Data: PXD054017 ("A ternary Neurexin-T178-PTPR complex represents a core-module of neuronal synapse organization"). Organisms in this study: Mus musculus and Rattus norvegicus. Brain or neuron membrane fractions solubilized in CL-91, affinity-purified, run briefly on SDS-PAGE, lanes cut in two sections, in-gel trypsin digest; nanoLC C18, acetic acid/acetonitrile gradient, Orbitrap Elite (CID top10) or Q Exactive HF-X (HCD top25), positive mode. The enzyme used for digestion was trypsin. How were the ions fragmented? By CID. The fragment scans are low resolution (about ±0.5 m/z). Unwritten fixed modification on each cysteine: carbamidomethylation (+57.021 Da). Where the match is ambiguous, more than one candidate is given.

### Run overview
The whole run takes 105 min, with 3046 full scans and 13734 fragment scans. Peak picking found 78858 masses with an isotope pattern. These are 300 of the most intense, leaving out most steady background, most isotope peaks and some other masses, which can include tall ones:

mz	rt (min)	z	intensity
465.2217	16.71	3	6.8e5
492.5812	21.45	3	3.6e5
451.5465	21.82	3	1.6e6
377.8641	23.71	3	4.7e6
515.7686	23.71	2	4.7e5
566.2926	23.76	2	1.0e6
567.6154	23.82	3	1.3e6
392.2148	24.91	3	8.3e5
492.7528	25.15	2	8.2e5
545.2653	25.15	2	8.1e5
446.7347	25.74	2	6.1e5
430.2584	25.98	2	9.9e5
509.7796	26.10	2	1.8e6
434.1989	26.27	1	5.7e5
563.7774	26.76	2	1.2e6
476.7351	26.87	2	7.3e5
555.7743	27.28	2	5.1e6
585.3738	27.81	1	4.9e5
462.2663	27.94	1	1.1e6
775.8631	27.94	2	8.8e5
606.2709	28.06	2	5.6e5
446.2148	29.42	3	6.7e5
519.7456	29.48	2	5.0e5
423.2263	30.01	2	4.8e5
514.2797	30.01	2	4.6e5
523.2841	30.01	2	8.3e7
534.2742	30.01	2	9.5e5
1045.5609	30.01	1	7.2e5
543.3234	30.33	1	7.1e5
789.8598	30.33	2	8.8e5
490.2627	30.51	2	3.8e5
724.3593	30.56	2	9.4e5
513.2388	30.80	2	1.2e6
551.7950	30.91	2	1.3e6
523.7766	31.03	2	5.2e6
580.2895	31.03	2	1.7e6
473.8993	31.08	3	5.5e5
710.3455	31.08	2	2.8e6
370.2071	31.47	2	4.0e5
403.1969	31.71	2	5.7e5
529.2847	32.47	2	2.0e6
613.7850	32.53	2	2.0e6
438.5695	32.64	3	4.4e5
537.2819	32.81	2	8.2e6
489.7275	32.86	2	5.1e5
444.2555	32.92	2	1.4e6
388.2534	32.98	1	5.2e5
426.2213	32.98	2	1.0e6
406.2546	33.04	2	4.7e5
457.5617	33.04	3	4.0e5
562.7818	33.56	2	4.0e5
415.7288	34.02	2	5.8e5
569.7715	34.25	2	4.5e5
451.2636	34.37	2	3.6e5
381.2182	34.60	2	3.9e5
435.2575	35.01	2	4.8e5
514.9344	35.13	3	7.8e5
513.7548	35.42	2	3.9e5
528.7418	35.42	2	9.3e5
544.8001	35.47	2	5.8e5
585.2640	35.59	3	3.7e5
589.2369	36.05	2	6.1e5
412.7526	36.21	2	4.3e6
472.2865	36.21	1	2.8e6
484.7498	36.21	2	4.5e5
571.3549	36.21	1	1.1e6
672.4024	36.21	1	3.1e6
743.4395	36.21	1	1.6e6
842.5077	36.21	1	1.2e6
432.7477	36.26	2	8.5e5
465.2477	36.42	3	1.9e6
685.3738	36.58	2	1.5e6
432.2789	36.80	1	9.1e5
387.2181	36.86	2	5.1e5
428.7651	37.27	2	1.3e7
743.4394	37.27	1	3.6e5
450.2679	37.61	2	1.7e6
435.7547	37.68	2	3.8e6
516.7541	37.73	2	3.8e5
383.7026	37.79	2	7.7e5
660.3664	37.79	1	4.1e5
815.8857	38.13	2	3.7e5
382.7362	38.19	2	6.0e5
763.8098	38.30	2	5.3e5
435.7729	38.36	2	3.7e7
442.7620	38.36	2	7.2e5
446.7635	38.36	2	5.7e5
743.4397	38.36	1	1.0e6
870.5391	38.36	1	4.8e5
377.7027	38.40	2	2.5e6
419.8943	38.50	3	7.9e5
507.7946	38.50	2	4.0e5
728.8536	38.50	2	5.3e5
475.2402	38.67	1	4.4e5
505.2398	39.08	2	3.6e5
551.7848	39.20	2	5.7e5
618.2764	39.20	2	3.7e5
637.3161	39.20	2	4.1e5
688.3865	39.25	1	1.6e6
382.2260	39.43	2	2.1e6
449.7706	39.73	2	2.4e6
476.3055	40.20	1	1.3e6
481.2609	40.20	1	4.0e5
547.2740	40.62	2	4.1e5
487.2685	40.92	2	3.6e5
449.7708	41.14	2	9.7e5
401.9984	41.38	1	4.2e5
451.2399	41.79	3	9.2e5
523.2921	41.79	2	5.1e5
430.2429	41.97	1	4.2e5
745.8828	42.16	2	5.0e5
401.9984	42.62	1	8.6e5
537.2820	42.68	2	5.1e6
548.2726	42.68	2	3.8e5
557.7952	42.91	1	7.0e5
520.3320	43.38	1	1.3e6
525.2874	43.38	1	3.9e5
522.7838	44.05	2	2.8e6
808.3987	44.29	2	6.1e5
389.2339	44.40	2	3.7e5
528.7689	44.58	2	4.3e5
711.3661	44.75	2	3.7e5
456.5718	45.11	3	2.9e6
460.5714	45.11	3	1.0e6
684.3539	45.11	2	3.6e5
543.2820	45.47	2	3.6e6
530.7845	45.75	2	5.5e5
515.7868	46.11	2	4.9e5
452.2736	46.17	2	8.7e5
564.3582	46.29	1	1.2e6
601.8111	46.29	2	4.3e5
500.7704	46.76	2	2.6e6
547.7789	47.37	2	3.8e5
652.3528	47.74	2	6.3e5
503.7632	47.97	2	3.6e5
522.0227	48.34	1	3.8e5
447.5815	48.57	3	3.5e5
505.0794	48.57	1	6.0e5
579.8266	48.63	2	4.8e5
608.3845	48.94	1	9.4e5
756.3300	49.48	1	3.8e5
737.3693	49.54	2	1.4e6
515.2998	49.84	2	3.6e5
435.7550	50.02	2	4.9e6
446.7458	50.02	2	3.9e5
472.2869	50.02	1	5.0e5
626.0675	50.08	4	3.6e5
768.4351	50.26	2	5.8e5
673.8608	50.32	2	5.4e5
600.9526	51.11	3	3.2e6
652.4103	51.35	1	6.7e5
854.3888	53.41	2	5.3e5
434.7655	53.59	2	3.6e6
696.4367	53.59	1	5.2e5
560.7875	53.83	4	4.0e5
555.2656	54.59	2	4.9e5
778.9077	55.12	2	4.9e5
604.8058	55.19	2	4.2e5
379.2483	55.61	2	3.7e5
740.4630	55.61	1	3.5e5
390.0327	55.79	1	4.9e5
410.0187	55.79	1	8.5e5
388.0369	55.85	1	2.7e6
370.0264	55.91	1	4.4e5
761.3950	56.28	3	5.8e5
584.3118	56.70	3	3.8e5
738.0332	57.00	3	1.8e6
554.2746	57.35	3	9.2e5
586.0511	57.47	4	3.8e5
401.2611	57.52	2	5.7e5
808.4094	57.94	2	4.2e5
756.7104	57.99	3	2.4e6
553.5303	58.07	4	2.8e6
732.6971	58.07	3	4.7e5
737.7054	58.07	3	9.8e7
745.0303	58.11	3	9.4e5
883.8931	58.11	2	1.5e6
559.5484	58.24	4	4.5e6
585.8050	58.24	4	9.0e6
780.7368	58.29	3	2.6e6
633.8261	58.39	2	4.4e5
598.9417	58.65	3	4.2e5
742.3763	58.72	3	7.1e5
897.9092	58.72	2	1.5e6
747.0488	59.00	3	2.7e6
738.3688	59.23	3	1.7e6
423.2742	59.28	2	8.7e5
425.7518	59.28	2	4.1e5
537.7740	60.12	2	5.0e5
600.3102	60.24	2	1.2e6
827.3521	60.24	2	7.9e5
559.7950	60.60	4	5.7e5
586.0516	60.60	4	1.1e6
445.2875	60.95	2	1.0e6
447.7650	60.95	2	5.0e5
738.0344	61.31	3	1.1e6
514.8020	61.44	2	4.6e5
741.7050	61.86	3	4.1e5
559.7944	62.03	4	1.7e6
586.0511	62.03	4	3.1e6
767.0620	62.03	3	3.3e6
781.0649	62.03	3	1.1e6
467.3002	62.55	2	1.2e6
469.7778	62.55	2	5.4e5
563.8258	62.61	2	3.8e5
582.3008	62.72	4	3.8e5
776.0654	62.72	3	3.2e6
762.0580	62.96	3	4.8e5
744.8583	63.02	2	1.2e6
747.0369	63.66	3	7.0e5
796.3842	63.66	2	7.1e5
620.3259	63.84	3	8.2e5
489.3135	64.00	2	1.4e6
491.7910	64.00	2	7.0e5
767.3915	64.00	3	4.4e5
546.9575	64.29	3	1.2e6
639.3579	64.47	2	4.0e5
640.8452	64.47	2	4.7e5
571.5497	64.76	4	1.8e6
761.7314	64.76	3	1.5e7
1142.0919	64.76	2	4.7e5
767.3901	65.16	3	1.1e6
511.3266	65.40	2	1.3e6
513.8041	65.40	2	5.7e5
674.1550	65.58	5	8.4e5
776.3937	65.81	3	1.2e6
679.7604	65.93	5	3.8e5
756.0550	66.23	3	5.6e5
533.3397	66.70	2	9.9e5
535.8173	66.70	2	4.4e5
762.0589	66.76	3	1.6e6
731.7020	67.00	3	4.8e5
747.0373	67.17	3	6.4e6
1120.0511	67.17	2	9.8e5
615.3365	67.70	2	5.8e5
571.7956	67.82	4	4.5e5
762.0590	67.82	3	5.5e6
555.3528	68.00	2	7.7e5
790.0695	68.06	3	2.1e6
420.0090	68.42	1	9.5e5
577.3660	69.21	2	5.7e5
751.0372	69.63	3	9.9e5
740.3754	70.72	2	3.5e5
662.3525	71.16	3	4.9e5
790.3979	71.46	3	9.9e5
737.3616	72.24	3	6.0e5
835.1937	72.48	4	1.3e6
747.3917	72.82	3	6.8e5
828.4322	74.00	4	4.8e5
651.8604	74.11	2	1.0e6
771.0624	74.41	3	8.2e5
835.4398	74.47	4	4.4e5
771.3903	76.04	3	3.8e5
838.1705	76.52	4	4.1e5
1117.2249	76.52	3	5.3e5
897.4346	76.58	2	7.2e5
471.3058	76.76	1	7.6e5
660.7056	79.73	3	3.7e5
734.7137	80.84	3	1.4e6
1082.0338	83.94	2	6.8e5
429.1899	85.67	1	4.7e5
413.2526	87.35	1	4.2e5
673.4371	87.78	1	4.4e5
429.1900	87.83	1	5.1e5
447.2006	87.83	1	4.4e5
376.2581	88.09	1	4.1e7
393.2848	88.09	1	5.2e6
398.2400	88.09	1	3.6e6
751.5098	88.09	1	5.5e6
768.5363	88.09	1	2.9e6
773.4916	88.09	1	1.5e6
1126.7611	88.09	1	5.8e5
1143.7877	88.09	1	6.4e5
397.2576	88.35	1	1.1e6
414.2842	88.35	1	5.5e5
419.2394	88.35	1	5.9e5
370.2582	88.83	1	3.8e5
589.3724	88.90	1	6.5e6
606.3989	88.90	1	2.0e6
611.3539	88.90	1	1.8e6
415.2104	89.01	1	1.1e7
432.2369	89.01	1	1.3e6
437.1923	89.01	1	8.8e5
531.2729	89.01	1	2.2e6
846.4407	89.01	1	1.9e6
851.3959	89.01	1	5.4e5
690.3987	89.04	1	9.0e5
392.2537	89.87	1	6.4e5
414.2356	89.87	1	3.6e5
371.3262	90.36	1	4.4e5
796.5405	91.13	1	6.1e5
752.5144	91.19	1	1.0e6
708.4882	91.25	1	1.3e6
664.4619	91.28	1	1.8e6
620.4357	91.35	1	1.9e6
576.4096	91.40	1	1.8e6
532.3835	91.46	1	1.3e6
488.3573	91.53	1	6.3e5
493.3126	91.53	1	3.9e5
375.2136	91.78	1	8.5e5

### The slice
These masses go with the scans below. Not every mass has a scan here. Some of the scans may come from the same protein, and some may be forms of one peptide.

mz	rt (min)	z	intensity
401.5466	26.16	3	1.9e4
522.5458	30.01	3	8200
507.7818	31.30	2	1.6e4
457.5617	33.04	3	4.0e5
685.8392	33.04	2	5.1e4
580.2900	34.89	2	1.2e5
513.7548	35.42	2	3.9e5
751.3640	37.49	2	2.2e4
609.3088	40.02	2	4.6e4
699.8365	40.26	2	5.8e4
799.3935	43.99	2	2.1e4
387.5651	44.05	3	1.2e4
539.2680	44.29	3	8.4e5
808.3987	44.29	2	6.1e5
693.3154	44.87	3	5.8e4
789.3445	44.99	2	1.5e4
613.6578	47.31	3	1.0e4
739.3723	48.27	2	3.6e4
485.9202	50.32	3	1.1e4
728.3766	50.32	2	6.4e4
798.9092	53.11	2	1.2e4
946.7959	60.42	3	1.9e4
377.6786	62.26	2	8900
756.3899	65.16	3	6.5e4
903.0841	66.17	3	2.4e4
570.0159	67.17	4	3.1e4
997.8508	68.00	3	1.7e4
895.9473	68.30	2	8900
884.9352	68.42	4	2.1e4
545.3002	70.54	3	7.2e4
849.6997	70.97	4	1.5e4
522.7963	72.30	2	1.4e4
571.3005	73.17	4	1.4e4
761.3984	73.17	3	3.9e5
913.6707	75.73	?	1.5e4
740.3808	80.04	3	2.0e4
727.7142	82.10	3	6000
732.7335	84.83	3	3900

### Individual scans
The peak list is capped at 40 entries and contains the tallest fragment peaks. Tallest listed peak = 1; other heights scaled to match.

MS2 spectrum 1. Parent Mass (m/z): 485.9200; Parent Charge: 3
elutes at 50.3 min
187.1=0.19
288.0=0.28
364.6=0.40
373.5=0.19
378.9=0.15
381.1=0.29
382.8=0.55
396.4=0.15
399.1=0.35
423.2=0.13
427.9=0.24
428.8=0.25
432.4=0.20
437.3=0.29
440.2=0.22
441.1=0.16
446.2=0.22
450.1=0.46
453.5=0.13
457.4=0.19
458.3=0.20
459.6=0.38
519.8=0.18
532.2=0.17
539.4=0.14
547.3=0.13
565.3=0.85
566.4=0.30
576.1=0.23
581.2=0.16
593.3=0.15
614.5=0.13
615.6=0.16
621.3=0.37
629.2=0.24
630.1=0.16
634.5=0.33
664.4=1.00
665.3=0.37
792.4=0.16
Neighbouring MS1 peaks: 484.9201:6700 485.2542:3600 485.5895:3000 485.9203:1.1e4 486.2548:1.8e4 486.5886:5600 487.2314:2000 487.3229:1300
Fragment assignments: y3 423.2 | b8-H2O^2 437.3 | b8^2 446.2 | y9^2 519.8 | b5 532.2 | y5-H2O 547.3 | y5 565.3 | y5 iso1 566.4 | b6 629.2 | y11^2 634.5 | y6 664.4 | y6 iso1 665.3 | b7 792.4
Top hit: STTQNPYVAALYK, almost certain, 99%

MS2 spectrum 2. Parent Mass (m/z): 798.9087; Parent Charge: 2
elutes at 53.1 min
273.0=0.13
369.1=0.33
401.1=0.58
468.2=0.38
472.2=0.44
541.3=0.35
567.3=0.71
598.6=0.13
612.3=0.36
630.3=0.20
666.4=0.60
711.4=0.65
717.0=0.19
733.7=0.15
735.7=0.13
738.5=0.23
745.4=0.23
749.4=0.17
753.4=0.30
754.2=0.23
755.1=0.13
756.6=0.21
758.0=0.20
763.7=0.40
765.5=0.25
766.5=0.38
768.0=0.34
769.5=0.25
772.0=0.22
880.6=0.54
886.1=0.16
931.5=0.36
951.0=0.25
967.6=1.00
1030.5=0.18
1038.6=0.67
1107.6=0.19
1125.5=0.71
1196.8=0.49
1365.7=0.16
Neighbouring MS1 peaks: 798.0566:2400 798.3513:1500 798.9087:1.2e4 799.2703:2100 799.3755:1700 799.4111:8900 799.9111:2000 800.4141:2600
Fragment assignments: b2 273.0 | y3 369.1 | b3 401.1 | y4 468.2 | b4 472.2 | b5-H2O 541.3 | y5 567.3 | b6-H2O 612.3 | b6 630.3 | y6 666.4 | y14^2 711.4 | y7 765.5 | y8 880.6 | b9 931.5 | y9 967.6 | b10 1030.5 | y10 1038.6 | y11-H2O 1107.6 | y11 1125.5 | y12 1196.8 | b13 1365.7
Top hit: [+27.9949]-FPQASASDVVVVHGR, highly likely, 90%

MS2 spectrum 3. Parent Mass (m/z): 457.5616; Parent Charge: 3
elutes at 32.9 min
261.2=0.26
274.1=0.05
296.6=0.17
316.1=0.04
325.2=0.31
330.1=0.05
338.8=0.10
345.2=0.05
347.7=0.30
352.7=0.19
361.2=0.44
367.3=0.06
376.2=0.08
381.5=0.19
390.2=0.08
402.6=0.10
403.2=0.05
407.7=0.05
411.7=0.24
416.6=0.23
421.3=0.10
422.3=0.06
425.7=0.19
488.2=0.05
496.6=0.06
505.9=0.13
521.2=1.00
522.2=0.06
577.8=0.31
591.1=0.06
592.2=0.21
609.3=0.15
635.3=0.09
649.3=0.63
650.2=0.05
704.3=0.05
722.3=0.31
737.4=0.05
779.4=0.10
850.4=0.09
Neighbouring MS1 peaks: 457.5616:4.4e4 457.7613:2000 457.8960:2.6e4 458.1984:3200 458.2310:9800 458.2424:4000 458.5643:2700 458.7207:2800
Fragment assignments: y4^2 261.2 | y2 274.1 | y6-H2O^2 316.1 | y6^2 325.2 | b3 345.2 | b6-H2O^2 352.7 | y3 361.2 | b7^2 390.2 | b8^2 425.7 | b9^2 505.9 | y4 521.2 | y4 iso1 522.2 | y10^2 577.8 | y5 or b5-NH3 592.2 | b5 609.3 | y11^2 635.3 | y6 649.3 | y6 iso1 650.2 | b6-H2O 704.3 | b6 722.3 | b7 779.4 | b8 850.4
Top hit: TDKYTLGACSVR, almost certain, 99%

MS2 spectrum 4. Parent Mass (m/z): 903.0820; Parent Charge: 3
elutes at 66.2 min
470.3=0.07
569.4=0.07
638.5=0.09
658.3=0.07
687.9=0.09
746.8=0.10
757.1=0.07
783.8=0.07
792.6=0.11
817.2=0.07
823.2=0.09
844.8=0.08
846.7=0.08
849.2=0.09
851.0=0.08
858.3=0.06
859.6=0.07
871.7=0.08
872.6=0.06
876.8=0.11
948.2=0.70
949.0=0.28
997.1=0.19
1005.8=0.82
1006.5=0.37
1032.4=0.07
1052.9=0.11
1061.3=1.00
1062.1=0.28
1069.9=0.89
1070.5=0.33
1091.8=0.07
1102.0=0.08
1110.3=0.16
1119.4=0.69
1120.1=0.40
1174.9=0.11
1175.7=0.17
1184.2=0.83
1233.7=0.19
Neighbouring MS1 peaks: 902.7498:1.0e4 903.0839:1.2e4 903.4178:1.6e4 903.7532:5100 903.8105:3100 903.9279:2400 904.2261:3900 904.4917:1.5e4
Fragment assignments: b5 470.3 | b6 569.4 | y5 658.3 | y19^3 746.8 | y12^2 757.1 | y13^2 792.6 | y22^3 846.7 | y14^2 849.2 | y16^2 948.2 | y17-H2O^2 997.1 | y17^2 1005.8 | y18^2 1069.9 | y19^2 1119.4 | y20^2 1184.2 | y21^2 1233.7
Top hit: GIAVEVQDTPNACATFN[+0.9840]FLCHEGR, less likely, 35%; else GIAVEVQDTPN[+0.9840]ACATFNFLCHEGR, less likely, 30%; else GIAVEVQ[+0.9840]DTPNACATFNFLCHEGR, less likely, 5%

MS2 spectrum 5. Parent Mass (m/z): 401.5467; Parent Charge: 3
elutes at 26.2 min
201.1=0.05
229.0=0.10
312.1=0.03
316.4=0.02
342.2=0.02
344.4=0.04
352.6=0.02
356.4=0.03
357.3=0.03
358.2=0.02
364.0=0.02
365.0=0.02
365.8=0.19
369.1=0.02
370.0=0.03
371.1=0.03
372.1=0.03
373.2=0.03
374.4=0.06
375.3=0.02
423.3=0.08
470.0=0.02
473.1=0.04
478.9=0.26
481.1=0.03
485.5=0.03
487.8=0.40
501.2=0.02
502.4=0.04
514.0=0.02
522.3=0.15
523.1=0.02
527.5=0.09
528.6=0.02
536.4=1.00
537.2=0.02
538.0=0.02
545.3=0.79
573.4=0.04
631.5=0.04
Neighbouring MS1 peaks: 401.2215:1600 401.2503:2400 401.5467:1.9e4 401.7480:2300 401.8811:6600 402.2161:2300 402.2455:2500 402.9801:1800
Fragment assignments: b2 229.0 | y5^2 316.4 | y6^2 365.8 | y3 374.4 | y7^2 423.3 | b4 473.1 | y8-H2O^2 478.9 | y8^2 487.8 | y4 502.4 | y9-H2O^2 536.4 | y9^2 545.3 | y5 631.5
Top hit: LS[+27.9949]EDVEQVKK, highly likely, 85%

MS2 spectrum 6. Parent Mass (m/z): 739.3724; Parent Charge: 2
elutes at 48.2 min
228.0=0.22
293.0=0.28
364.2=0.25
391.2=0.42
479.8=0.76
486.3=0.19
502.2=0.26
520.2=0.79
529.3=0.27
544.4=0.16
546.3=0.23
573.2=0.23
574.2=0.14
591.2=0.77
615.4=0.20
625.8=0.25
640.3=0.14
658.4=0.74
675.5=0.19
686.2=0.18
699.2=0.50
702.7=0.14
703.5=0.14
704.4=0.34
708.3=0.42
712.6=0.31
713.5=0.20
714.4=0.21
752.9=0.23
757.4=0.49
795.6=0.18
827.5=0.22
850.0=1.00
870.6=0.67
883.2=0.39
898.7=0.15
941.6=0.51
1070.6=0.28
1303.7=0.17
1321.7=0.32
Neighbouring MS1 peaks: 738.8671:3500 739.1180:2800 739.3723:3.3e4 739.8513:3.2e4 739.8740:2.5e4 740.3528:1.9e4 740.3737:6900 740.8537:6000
Fragment assignments: b2 228.0 | b3 391.2 | y8^2 479.8 | b4-H2O 502.2 | b4 520.2 | y4-NH3 529.3 | y9^2 544.4 | y4 546.3 | b5-H2O 573.2 | b5 591.2 | y10^2 625.8 | y5-NH3 658.4 | y5 675.5 | b6-H2O 686.2 | b6 704.4 | y6-NH3 757.4 | y8-NH3 941.6 | y9-NH3 1070.6 | b11 1303.7
Top hit: [+27.9949]-AQYEALVETNRR, highly likely, 90%

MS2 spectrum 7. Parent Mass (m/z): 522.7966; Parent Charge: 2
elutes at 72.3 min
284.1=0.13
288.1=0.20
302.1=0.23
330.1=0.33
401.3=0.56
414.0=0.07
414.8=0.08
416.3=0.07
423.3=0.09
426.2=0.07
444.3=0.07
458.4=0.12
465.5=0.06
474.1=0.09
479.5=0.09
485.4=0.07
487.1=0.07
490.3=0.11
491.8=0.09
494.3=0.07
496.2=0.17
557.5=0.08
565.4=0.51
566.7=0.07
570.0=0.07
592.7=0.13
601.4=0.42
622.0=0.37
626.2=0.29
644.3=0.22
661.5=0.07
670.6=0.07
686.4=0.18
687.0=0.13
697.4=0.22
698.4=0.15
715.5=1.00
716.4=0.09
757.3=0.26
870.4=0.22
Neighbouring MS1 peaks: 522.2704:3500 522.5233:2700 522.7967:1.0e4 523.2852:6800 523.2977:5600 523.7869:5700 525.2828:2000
Fragment assignments: y2 288.1 | a3 302.1 | b3 330.1 | y3 401.3 | y7^2 414.8 | b4-H2O 426.2 | b4 444.3 | y5 601.4 | b6-H2O 626.2 | b6 644.3 | y6 715.5 | y6 iso1 716.4 | b7 757.3 | b8 870.4
Top hit: [+27.9949]-MGINSILLR, highly likely, 90%

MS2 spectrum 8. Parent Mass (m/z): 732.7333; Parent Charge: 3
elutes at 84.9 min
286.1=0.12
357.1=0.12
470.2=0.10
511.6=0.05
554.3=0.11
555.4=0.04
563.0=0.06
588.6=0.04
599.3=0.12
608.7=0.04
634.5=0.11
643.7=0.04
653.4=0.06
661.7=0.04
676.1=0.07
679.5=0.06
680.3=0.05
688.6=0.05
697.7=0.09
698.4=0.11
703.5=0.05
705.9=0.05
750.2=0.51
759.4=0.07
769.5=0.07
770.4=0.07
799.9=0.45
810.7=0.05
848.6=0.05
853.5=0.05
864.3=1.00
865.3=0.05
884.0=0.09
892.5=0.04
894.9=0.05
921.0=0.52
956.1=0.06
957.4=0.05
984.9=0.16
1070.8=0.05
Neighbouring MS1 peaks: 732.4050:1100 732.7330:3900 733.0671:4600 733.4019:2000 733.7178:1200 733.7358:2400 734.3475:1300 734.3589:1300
Fragment assignments: b3 286.1 | b4 357.1 | b5 470.2 | y5 554.3 | y5 iso1 555.4 | b6 599.3 | y12^2 634.5 | y6 653.4 | b7 698.4 | y14^2 750.2 | b8 769.5 | y15^2 799.9 | y16^2 864.3 | y17^2 921.0 | y18^2 956.1 | y19^2 984.9
Top hit: [+27.9949]-SIGALEVACGIVMTLVPGRPK, more likely than not, 70%; else S[+27.9949]IGALEVACGIVMTLVPGRPK, less likely, 20%

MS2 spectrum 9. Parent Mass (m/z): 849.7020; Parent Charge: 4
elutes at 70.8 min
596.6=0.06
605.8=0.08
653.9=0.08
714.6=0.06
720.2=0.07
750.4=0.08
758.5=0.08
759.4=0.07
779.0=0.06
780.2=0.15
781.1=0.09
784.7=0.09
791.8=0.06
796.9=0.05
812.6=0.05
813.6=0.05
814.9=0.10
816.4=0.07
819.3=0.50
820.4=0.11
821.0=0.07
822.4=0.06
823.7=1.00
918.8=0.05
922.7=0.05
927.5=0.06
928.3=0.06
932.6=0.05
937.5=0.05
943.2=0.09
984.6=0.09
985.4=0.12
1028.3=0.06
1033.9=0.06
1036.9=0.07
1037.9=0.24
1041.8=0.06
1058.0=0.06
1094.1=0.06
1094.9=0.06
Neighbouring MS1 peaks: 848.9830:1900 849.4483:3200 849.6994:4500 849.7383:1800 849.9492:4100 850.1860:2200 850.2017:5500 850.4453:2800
Fragment assignments: nothing assigned
Top hit: not identified

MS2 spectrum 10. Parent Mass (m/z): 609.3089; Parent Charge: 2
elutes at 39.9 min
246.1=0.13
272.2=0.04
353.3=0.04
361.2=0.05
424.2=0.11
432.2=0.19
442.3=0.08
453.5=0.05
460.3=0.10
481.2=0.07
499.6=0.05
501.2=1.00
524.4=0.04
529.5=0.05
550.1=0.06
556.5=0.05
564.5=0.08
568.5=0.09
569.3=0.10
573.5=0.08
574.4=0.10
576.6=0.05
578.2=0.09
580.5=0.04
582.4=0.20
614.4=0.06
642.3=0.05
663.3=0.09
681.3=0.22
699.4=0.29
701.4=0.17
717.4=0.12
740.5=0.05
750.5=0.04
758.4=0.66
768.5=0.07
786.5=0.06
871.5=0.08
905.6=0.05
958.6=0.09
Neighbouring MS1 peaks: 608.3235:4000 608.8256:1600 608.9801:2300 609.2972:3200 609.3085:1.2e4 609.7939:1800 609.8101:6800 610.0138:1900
Fragment assignments: nothing assigned
Top hit: no confident match

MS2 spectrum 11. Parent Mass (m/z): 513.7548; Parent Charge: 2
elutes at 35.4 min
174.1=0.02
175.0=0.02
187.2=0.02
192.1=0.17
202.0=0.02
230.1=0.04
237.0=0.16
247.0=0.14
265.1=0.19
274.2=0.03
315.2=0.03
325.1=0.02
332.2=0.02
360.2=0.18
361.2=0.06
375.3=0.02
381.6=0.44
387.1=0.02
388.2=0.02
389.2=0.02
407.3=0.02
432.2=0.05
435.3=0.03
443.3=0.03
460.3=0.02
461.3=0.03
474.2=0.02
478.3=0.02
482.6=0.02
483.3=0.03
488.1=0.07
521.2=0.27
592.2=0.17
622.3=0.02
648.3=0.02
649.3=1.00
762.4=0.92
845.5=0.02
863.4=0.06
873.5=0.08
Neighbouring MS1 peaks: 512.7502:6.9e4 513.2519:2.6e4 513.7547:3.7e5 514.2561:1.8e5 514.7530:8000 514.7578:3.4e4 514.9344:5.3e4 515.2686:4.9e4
Against scan 3, this peptide measures about 344.17 Da lighter. Shared peaks include that scan's y2, y4, y6 and y6^2. Moved by the same mass: that scan's b5 to 265.1 (b2 here), b7 to 435.3 (b4 here).
Fragment assignments: a2 237.0 | b2-H2O 247.0 | b2 265.1 | y2 274.2 | y6^2 325.1 | b3-H2O 360.2 | y7^2 381.6 | y8^2 432.2 | b4 435.3 | a5 478.3 | b5-H2O 488.1 | y4 521.2 | y5 592.2 | b6-H2O 648.3 | y6 649.3 | y7 762.4 | y8-H2O 845.5 | y8 863.4
Top hit: YTLGACSVR, almost certain, 99%

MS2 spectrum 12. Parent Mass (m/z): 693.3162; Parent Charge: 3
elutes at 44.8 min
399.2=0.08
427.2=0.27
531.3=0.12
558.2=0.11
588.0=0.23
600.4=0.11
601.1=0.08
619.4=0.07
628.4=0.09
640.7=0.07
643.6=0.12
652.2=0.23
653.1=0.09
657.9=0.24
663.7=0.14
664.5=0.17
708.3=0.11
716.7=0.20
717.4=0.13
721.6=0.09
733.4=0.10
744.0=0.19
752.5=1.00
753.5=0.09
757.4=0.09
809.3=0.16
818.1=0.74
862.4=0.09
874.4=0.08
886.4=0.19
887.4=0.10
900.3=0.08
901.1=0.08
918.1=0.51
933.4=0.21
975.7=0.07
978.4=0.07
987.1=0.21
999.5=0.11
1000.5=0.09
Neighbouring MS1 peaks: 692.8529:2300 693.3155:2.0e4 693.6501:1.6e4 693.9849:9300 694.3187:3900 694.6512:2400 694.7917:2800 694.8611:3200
Fragment assignments: b4-NH3 427.2 | y10^2 531.3 | b5-NH3 558.2 | y11^2 588.0 | y6 619.4 | y12^2 652.2 | b12-H2O^2 664.5 | y13^2 716.7 | b13-H2O^2 721.6 | y7 733.4 | y14^2 752.5 | b7-H2O 757.4 | y15^2 818.1 | y8 862.4 | y16^2 874.4 | b8-H2O 886.4 | b8-H2O iso1 887.4 | b16-H2O^2 900.3 | y17^2 918.1 | y9 933.4 | y18^2 975.7 | b9-H2O 999.5
Top hit: QDSLMAEELKAENKDDGNA, almost certain, 99%

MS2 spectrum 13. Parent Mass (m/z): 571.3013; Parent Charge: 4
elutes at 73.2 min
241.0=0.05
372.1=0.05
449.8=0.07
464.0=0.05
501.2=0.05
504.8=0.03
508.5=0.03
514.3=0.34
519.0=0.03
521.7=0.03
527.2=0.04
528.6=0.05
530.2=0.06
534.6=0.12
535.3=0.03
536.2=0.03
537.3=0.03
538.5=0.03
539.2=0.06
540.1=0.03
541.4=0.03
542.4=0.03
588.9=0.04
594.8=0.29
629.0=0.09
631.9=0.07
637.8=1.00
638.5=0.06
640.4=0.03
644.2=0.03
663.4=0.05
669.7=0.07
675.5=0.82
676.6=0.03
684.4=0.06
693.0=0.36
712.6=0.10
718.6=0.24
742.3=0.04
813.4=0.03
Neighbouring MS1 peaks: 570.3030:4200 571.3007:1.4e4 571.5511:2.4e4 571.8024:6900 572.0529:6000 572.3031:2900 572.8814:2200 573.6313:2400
Fragment assignments: b2-H2O 241.0 | b3 372.1 | b4 501.2 | y12^3 514.3 | y4 530.2 | y14^3 594.8 | y10^2 629.0 | y15^3 637.8 | y16^3 675.5 | y11^2 693.0 | y17-H2O^3 or y17-NH3^3 712.6 | y17^3 718.6
Top hit: [+42.0106]-SELEQLRQEAEQLRNQIR, almost certain, 99%

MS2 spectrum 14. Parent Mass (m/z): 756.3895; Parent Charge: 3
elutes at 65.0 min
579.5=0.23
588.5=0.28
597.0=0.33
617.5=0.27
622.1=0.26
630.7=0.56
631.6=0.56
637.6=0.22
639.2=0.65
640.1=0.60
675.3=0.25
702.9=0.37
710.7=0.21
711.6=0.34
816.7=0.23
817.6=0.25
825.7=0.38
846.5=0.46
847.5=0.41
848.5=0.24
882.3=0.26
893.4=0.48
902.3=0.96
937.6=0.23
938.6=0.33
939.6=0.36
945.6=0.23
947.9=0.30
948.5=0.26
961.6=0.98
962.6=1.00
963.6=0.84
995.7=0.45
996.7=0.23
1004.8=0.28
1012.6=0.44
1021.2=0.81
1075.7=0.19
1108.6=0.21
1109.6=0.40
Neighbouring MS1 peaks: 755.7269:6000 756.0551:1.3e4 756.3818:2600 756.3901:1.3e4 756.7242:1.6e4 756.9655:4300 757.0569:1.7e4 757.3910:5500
Fragment assignments: y5 617.5 | y11^2 622.1 | b13^2 711.6 | y7 846.5 | b8 938.6 | y8 945.6 | b17^2 947.9 | b18^2 1004.8
Top hit: AKPHENFNSD[-18.0106]SLVNDIMLLK, less likely, 10%; else AKPHENFNSDS[-18.0106]LVNDIMLLK, less likely, 10%; else AKPHENFNS[-18.0106]DSLVNDIMLLK, less likely, 10%; else AKPHE[-18.0106]NFNSDSLVNDIMLLK, less likely, 5%

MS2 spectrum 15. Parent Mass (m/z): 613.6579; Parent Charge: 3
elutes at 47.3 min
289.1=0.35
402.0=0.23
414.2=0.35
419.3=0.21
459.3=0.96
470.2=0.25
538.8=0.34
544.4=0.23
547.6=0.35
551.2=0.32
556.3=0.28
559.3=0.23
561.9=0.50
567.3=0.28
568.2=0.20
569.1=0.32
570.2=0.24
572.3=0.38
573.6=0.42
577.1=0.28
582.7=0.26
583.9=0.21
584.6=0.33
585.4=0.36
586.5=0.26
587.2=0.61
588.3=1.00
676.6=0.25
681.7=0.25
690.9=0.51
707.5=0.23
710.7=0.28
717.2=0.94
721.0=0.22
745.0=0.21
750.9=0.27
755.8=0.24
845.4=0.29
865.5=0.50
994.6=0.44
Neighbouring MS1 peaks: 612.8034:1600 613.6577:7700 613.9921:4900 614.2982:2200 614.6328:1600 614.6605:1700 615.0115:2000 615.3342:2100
Fragment assignments: y2 289.1 | y4 459.3 | y9^2 544.4 | b10^2 561.9 | y5 588.3 | b12^2 690.9 | y12^2 707.5 | y6 717.2 | y7 845.4 | b8 865.5 | b9 994.6
Top hit: LKAIE[-18.0106]QSIEQEEGLNR, about even, 40%; else LKAIEQS[-18.0106]IEQEEGLNR, about even, 40%; else LKAIEQSIE[-18.0106]QEEGLNR, less likely, 5%

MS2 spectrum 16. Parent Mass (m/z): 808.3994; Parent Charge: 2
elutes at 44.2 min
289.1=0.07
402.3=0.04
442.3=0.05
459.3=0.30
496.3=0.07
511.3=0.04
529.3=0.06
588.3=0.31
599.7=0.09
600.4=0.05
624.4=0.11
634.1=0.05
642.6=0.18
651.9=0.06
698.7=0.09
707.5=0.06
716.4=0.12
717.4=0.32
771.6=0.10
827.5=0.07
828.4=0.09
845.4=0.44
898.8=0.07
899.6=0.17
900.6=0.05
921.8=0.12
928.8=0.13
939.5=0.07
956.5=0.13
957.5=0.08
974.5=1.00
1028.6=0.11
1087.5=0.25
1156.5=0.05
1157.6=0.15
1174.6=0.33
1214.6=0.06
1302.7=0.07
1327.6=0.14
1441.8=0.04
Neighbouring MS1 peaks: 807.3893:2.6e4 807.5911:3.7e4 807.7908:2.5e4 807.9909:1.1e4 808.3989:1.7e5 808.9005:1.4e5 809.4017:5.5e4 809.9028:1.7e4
Fragment assignments: y2 289.1 | y3 402.3 | y4 459.3 | b5-H2O 511.3 | b5 529.3 | y5 588.3 | b6-H2O 624.4 | y11^2 651.9 | y12-H2O^2 707.5 | y12^2 716.4 | y6 717.4 | b7 771.6 | y7-H2O 827.5 | y7-NH3 828.4 | y7 845.4 | b8 899.6 | b8 iso1 900.6 | y8-H2O 956.5 | y8-H2O iso1 957.5 | y8 974.5 | b9 1028.6 | y9 1087.5 | y10-H2O 1156.5 | b10 1157.6 | y10 1174.6 | b11 1214.6 | y11 1302.7 | b12 1327.6 | b13 1441.8
Top hit: AIEQSIEQEEGLNR, almost certain, 99%

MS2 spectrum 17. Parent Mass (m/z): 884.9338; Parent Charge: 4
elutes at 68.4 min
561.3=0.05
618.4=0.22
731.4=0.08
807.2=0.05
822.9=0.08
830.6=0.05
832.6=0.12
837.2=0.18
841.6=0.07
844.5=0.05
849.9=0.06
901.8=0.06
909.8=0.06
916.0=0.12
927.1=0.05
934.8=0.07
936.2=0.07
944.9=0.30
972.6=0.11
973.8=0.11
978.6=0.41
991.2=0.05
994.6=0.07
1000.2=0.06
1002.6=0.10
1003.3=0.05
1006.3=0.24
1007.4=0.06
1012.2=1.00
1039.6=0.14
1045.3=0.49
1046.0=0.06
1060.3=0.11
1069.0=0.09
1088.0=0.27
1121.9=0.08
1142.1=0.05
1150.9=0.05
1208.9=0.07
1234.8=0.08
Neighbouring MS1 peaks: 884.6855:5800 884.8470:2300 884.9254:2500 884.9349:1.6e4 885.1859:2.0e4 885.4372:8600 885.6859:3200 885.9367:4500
Fragment assignments: y5 561.3 | y6 618.4 | y7 731.4 | y8 844.5 | y25^3 944.9 | b27^3 973.8 | y26^3 978.6 | y10 1002.6 | b30^3 or y28^3 1045.3 | b20^2 1069.0
Top hit: SSTGAVTTSNYANWVQEKPDHLFTGLIGGTNNR with an M+1 precursor, more likely than not, 75%; else SSTGAVTTSNYAN[+0.9840]WVQEKPDHLFTGLIGGTNNR, less likely, 5%

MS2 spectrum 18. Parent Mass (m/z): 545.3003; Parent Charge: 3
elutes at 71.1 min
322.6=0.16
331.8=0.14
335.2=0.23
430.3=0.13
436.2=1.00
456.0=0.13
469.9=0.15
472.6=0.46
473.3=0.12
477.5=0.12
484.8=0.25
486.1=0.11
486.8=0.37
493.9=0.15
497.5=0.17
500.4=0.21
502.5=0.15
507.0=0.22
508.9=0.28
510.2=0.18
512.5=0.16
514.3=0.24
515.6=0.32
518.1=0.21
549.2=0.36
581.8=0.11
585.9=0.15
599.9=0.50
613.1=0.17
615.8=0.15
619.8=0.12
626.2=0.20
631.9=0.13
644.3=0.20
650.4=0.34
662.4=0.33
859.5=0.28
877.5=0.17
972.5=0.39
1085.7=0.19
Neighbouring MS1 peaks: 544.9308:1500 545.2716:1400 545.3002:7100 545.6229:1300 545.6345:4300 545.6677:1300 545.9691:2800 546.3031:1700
Fragment assignments: y5^2 331.8 | y2 335.2 | b8^2 430.3 | y3 436.2 | b9^2 486.8 | y4 549.2 | b11^2 599.9 | y11^2 631.9 | b12^2 650.4 | y5 662.4 | b8 859.5 | b9 972.5 | b10 1085.7
Top hit: YAHALVFGILLTCR, highly likely, 90%

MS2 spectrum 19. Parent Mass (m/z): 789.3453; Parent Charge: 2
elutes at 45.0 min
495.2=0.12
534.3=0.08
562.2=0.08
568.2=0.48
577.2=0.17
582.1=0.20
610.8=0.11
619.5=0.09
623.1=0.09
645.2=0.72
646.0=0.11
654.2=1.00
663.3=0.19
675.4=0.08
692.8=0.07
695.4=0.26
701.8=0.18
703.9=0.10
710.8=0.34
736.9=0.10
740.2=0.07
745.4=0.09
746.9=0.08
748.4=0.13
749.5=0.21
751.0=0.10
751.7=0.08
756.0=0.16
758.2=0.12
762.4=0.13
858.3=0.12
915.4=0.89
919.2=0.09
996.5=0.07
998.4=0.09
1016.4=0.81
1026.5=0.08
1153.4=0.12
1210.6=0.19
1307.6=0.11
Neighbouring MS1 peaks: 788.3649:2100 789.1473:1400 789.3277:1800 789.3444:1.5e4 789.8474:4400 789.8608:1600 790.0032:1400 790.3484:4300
Fragment assignments: y3 495.2 | a5 534.3 | b5 562.2 | y9-H2O^2 568.2 | y9^2 577.2 | y4 582.1 | b6-H2O or y11-H2O^2 645.2 | y11^2 654.2 | b6 663.3 | y5 695.4 | y12^2 710.8 | y6 858.3 | y7 915.4 | b9 996.5 | y8-H2O 998.4 | y8 1016.4 | y9 1153.4 | y10 1210.6 | y11 1307.6
Top hit: [+27.9949]-ELPGHTGYLSCCR, highly likely, 85%

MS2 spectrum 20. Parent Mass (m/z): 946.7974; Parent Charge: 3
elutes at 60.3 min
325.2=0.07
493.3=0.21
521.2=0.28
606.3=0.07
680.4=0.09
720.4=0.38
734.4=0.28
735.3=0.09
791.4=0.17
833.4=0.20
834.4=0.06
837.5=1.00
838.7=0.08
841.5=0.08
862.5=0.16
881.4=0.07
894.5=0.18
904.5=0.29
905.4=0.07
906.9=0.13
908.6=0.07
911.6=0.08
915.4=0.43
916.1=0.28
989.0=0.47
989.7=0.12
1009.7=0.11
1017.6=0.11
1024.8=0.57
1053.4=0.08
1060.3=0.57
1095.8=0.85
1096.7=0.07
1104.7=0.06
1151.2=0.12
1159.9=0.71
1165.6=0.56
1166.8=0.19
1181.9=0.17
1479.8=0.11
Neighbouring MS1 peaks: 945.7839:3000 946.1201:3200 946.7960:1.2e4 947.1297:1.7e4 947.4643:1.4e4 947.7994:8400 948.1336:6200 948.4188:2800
Fragment assignments: b4 325.2 | a6 493.3 | b6 521.2 | y5 606.3 | y13^2 680.4 | b8 720.4 | y6 734.4 | y6 iso1 735.3 | b9 791.4 | y7 833.4 | y16^2 837.5 | b10 862.5 | y8 904.5 | y8 iso1 905.4 | y17-NH3^2 or y17-H2O^2 906.9 | b19^2 911.6 | y17^2 915.4 | y18^2 989.0 | b11 1009.7 | y9 1017.6 | y19^2 1024.8 | b22^2 1053.4 | y20^2 1060.3 | y21^2 1095.8 | y10 1104.7 | y22^2 1159.9 | b12 1165.6 | b12 iso1 1166.8 | b24^2 1181.9 | b15 1479.8
Top hit: [-17.0265]-QVGGPVQAAAFRPGCPASSLAVQEAACR, almost certain, 99%

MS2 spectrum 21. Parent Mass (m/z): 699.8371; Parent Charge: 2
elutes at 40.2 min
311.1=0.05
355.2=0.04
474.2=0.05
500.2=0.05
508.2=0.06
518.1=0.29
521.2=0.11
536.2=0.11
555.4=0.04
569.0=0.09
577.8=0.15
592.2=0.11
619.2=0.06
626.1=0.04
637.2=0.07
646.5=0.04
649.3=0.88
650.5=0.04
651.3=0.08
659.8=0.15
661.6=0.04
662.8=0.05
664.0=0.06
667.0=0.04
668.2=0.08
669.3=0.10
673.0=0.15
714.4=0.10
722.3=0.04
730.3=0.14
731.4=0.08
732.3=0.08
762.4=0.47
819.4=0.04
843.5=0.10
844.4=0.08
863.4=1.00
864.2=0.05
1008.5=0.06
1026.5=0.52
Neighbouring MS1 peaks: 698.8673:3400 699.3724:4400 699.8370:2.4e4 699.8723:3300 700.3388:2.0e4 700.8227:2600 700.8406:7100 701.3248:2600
Relative to scan 3, this peptide measures about 28.00 Da heavier. The peaks in common include scan 3's y4, y6 and y10^2. Moved by the same mass: scan 3's b5 to 637.2.
Fragment assignments: b3-H2O 355.2 | a4 508.2 | b4-H2O 518.1 | y4 521.2 | b4 536.2 | y10-H2O^2 569.0 | y10^2 577.8 | y5 592.2 | b5-H2O 619.2 | b5 637.2 | y6 649.3 | y6 iso1 650.5 | a6 722.3 | b6-H2O 732.3 | y7 762.4 | y8 863.4 | y8 iso1 864.2 | y9-H2O 1008.5 | y9 1026.5
Top hit: [+27.9949]-TDKYTLGACSVR, more likely than not, 65%; else T[+27.9949]DKYTLGACSVR, less likely, 20%

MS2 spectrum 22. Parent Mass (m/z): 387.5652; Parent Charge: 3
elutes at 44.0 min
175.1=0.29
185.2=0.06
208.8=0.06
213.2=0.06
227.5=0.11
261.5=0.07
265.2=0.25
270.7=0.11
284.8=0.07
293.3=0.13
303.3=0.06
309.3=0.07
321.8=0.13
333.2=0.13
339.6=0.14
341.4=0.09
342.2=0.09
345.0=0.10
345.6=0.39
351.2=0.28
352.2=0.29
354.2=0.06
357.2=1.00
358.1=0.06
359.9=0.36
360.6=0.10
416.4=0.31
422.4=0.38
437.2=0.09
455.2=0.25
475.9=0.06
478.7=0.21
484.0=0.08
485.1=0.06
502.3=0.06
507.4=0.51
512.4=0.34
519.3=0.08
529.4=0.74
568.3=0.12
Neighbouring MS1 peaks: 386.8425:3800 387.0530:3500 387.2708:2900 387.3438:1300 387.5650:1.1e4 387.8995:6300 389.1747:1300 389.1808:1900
Fragment assignments: y3^2 208.8 | y4^2 265.2 | y2 303.3 | y5^2 321.8 | y3 416.4 | y7^2 422.4 | y8^2 478.7 | y9^2 507.4 | b5 519.3 | y4 529.4
Top hit: M[+15.9949]GINSILLRK, almost certain, 99%

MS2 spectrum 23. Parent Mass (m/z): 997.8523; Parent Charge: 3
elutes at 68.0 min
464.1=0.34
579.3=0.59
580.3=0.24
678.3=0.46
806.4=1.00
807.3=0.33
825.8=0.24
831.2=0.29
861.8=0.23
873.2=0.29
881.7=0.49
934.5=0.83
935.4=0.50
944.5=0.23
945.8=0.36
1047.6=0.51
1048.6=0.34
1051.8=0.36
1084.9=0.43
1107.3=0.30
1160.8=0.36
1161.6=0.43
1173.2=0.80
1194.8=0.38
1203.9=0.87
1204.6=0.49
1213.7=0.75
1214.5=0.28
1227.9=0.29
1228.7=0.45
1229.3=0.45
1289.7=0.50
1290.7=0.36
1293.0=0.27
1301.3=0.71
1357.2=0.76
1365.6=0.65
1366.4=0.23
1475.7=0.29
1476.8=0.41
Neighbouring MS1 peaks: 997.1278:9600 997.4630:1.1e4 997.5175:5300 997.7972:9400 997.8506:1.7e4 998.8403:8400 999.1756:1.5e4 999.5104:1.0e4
Fragment assignments: nothing assigned
Top hit: no peptide assigned

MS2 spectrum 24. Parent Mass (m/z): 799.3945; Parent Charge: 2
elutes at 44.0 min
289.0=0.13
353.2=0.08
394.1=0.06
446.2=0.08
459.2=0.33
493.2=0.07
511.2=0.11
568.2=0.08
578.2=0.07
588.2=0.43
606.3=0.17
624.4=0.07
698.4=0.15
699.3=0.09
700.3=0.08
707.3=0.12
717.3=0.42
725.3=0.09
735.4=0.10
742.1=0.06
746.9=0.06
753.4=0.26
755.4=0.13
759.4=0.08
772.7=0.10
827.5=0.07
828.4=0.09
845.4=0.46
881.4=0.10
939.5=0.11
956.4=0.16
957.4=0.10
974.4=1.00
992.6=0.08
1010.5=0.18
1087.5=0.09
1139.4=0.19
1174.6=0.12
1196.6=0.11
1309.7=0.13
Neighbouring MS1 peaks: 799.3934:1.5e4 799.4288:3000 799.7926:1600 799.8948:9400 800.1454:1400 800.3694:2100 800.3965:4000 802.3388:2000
Fragment assignments: nothing assigned
Top hit: no reliable match

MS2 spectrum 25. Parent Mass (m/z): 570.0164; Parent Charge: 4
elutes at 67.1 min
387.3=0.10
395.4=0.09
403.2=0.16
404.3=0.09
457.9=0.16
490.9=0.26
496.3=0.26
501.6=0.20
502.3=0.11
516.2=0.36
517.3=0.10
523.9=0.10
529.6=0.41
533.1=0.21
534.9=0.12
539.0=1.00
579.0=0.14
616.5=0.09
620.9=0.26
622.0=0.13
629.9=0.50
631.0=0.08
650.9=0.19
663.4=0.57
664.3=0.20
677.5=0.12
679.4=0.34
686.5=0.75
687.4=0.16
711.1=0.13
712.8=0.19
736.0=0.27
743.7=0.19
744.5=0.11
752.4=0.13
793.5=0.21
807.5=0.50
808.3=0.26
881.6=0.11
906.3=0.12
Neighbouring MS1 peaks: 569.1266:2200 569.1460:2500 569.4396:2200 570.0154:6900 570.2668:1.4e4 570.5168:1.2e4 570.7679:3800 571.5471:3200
Fragment assignments: y3-NH3 403.2 | b12^2 457.9 | b13^2 501.6 | b14^2 529.6 | b8 686.5 | b8 iso1 687.4 | y16^2 711.1 | b20^2 793.5
Top hit: SSLRAGGGGGGGSGGGGPVCGASGLCK, more likely than not, 80%

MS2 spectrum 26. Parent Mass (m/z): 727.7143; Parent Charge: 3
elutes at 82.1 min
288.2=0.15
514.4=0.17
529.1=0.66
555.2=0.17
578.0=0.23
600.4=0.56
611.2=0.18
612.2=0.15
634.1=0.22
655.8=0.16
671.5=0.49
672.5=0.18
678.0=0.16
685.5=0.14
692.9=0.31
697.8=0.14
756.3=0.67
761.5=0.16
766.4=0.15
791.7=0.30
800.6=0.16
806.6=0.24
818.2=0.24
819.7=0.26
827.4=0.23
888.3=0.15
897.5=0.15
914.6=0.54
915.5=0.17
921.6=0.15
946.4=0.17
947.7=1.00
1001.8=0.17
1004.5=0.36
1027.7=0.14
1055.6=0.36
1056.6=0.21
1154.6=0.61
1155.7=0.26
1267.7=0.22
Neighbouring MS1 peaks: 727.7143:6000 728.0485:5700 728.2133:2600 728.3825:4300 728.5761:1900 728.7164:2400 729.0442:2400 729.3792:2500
Fragment assignments: y2 288.2 | y9^2 514.4 | b11^2 578.0 | y5 600.4 | y6 671.5 | y6 iso1 672.5 | y13^2 685.5 | b14^2 756.3 | b15^2 791.7 | y7 800.6 | b16-H2O^2 818.2 | b16^2 827.4 | y8-NH3 897.5 | y8 914.6 | y8 iso1 915.5 | b18^2 947.7 | y9 1027.7 | b10 1055.6 | b10 iso1 1056.6 | b11 1154.6 | b11 iso1 1155.7 | b12 1267.7
Top hit: [+27.9949]-HILGFDTGDAVLNEAAQILR, less likely, 25%; else HILGFDT[+27.9949]GDAVLNEAAQILR, less likely, 5%

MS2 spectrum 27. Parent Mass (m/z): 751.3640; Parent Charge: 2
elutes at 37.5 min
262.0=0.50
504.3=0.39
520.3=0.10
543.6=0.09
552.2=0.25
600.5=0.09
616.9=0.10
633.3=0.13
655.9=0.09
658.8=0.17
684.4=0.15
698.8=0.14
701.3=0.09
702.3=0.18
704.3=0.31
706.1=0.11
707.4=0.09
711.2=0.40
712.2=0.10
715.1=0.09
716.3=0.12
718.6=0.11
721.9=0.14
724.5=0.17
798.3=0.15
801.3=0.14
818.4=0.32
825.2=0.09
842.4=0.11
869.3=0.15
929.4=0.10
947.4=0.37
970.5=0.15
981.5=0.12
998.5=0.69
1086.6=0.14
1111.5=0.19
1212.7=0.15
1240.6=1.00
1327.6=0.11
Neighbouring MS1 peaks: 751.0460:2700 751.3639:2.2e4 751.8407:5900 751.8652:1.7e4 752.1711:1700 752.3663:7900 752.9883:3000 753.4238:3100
Fragment assignments: y2 262.0 | y4 504.3 | y9^2 552.2 | y10^2 616.9 | y5 633.3 | b5 684.4 | y6 704.3 | b6 798.3 | y7-NH3 801.3 | y7 818.4 | b7 869.3 | y8-H2O 929.4 | y8 947.4 | a8 970.5 | b8-NH3 981.5 | b8 998.5 | y9-NH3 1086.6 | b9 1111.5 | b10 1240.6 | b11 1327.6
Top hit: [+27.9949]-QLERENAELESR, highly likely, 85%

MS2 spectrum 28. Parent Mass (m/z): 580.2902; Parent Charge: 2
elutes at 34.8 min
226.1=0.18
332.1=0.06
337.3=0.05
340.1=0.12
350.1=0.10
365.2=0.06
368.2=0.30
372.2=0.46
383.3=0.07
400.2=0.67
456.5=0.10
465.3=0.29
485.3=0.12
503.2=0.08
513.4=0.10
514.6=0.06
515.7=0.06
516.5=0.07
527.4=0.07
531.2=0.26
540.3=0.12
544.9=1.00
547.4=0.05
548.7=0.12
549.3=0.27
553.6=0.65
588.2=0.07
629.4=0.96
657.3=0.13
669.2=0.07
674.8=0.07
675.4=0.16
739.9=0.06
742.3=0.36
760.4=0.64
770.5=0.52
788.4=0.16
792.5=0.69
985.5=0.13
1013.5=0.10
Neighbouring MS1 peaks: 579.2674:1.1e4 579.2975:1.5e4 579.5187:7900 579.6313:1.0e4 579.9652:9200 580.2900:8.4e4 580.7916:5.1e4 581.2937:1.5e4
Fragment assignments: nothing assigned
Top hit: unassigned

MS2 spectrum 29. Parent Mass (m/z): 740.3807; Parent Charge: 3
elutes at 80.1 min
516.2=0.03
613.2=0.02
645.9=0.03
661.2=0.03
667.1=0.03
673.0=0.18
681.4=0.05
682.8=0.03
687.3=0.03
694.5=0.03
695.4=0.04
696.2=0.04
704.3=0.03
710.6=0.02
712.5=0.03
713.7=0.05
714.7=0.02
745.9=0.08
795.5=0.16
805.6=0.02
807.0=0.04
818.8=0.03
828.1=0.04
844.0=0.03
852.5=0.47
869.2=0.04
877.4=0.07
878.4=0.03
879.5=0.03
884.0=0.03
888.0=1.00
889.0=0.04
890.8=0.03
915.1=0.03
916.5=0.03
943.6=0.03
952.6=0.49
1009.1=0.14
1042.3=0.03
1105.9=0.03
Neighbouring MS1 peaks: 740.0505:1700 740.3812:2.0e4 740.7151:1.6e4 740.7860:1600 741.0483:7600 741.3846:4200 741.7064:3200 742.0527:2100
Fragment assignments: b5 516.2 | b6-NH3 613.2 | y10^2 645.9 | y17^3 or y11-NH3^2 673.0 | y11^2 681.4 | y12^2 745.9 | y13^2 795.5 | y14^2 852.5 | y15^2 888.0 | y16^2 952.6 | y17^2 1009.1
Top hit: SDLEANVEALIQETDFLRR, almost certain, 99%

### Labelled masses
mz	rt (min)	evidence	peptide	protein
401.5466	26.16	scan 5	LS[+27.9949]EDVEQVKK	Stx1b
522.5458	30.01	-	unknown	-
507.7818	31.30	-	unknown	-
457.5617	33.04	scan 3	TDKYTLGACSVR	Lhfpl3
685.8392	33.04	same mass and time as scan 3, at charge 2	TDKYTLGACSVR	Lhfpl3
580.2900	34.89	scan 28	unknown	-
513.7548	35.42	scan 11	YTLGACSVR	Lhfpl3
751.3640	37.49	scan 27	[+27.9949]-QLERENAELESR	-
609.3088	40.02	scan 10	unknown	-
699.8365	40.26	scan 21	[+27.9949]-TDKYTLGACSVR (site uncertain)	Lhfpl3
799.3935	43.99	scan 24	unknown	-
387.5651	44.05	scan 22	M[+15.9949]GINSILLRK	Tmem35a
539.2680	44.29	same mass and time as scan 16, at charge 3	AIEQSIEQEEGLNR	Stx1b
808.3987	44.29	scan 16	AIEQSIEQEEGLNR	Stx1b
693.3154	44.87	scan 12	QDSLMAEELKAENKDDGNA	a variant or close relative of Lhfpl3
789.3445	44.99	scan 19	[+27.9949]-ELPGHTGYLSCCR	Gnb2 (or a close relative)
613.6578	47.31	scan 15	LKAIE[-18.0106]QSIEQEEGLNR (site uncertain)	Stx1b
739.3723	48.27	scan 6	[+27.9949]-AQYEALVETNRR	-
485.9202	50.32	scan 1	STTQNPYVAALYK	Plpp3
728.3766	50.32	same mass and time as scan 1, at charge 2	STTQNPYVAALYK	Plpp3
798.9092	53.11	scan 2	[+27.9949]-FPQASASDVVVVHGR	Acaa1a (or a close relative)
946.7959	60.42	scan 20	[-17.0265]-QVGGPVQAAAFRPGCPASSLAVQEAACR	Uncharacterized protein C2orf72 homolog (Q9CYS6)
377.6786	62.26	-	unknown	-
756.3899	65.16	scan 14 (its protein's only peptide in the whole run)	AKPHENFNSD[-18.0106]SLVNDIMLLK (only a guess)	Mcpt9, if the peptide is right (rests on one peptide)
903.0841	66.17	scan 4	GIAVEVQDTPNACATFN[+0.9840]FLCHEGR (only a guess)	Ndufaf3, if the peptide is right
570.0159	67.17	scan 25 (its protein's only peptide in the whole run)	SSLRAGGGGGGGSGGGGPVCGASGLCK (uncertain)	Fezf2, if the peptide is right (rests on one peptide)
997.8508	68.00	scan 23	unknown	-
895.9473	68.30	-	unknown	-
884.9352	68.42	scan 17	SSTGAVTTSNYANWVQEKPDHLFTGLIGGTNNR with an M+1 precursor (uncertain)	Ig lambda-1 chain V region (P01723), if the peptide is right
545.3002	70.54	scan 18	YAHALVFGILLTCR	Tmem35a
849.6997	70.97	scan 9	unknown	-
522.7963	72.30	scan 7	[+27.9949]-MGINSILLR	Tmem35a
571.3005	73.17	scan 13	[+42.0106]-SELEQLRQEAEQLRNQIR	Gnb2
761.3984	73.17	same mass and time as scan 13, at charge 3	[+42.0106]-SELEQLRQEAEQLRNQIR	Gnb2
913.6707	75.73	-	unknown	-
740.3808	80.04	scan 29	SDLEANVEALIQETDFLRR	-
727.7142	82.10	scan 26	[+27.9949]-HILGFDTGDAVLNEAAQILR (only a guess)	RTRAF, if the peptide is right
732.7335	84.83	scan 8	[+27.9949]-SIGALEVACGIVMTLVPGRPK (site uncertain)	Tmem35a

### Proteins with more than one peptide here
- Scans 3, 11, 12 and 21: 3 peptides of LHFPL tetraspan subfamily member 3 protein (Lhfpl3, Q9CTN8) or of its close relatives.
- Scans 5, 15 and 16: 3 peptides of Syntaxin-1B (Stx1b, P61264). These scans cover residues 46-55 and 92-107 of its 288 residues.
- Scans 7, 8, 18 and 22: 4 peptides of Novel acetylcholine receptor chaperone (Tmem35a, Q9D328). These scans cover residues 57-87 and 115-128 of its 167 residues.
- Scans 13 and 19: 2 peptides of Guanine nucleotide-binding protein G(I)/G(S)/G(T) subunit beta-2 (Gnb2, P62880). These scans cover residues 2-19 and 138-150 of its 340 residues. 1 of the peptides could also come from a close relative.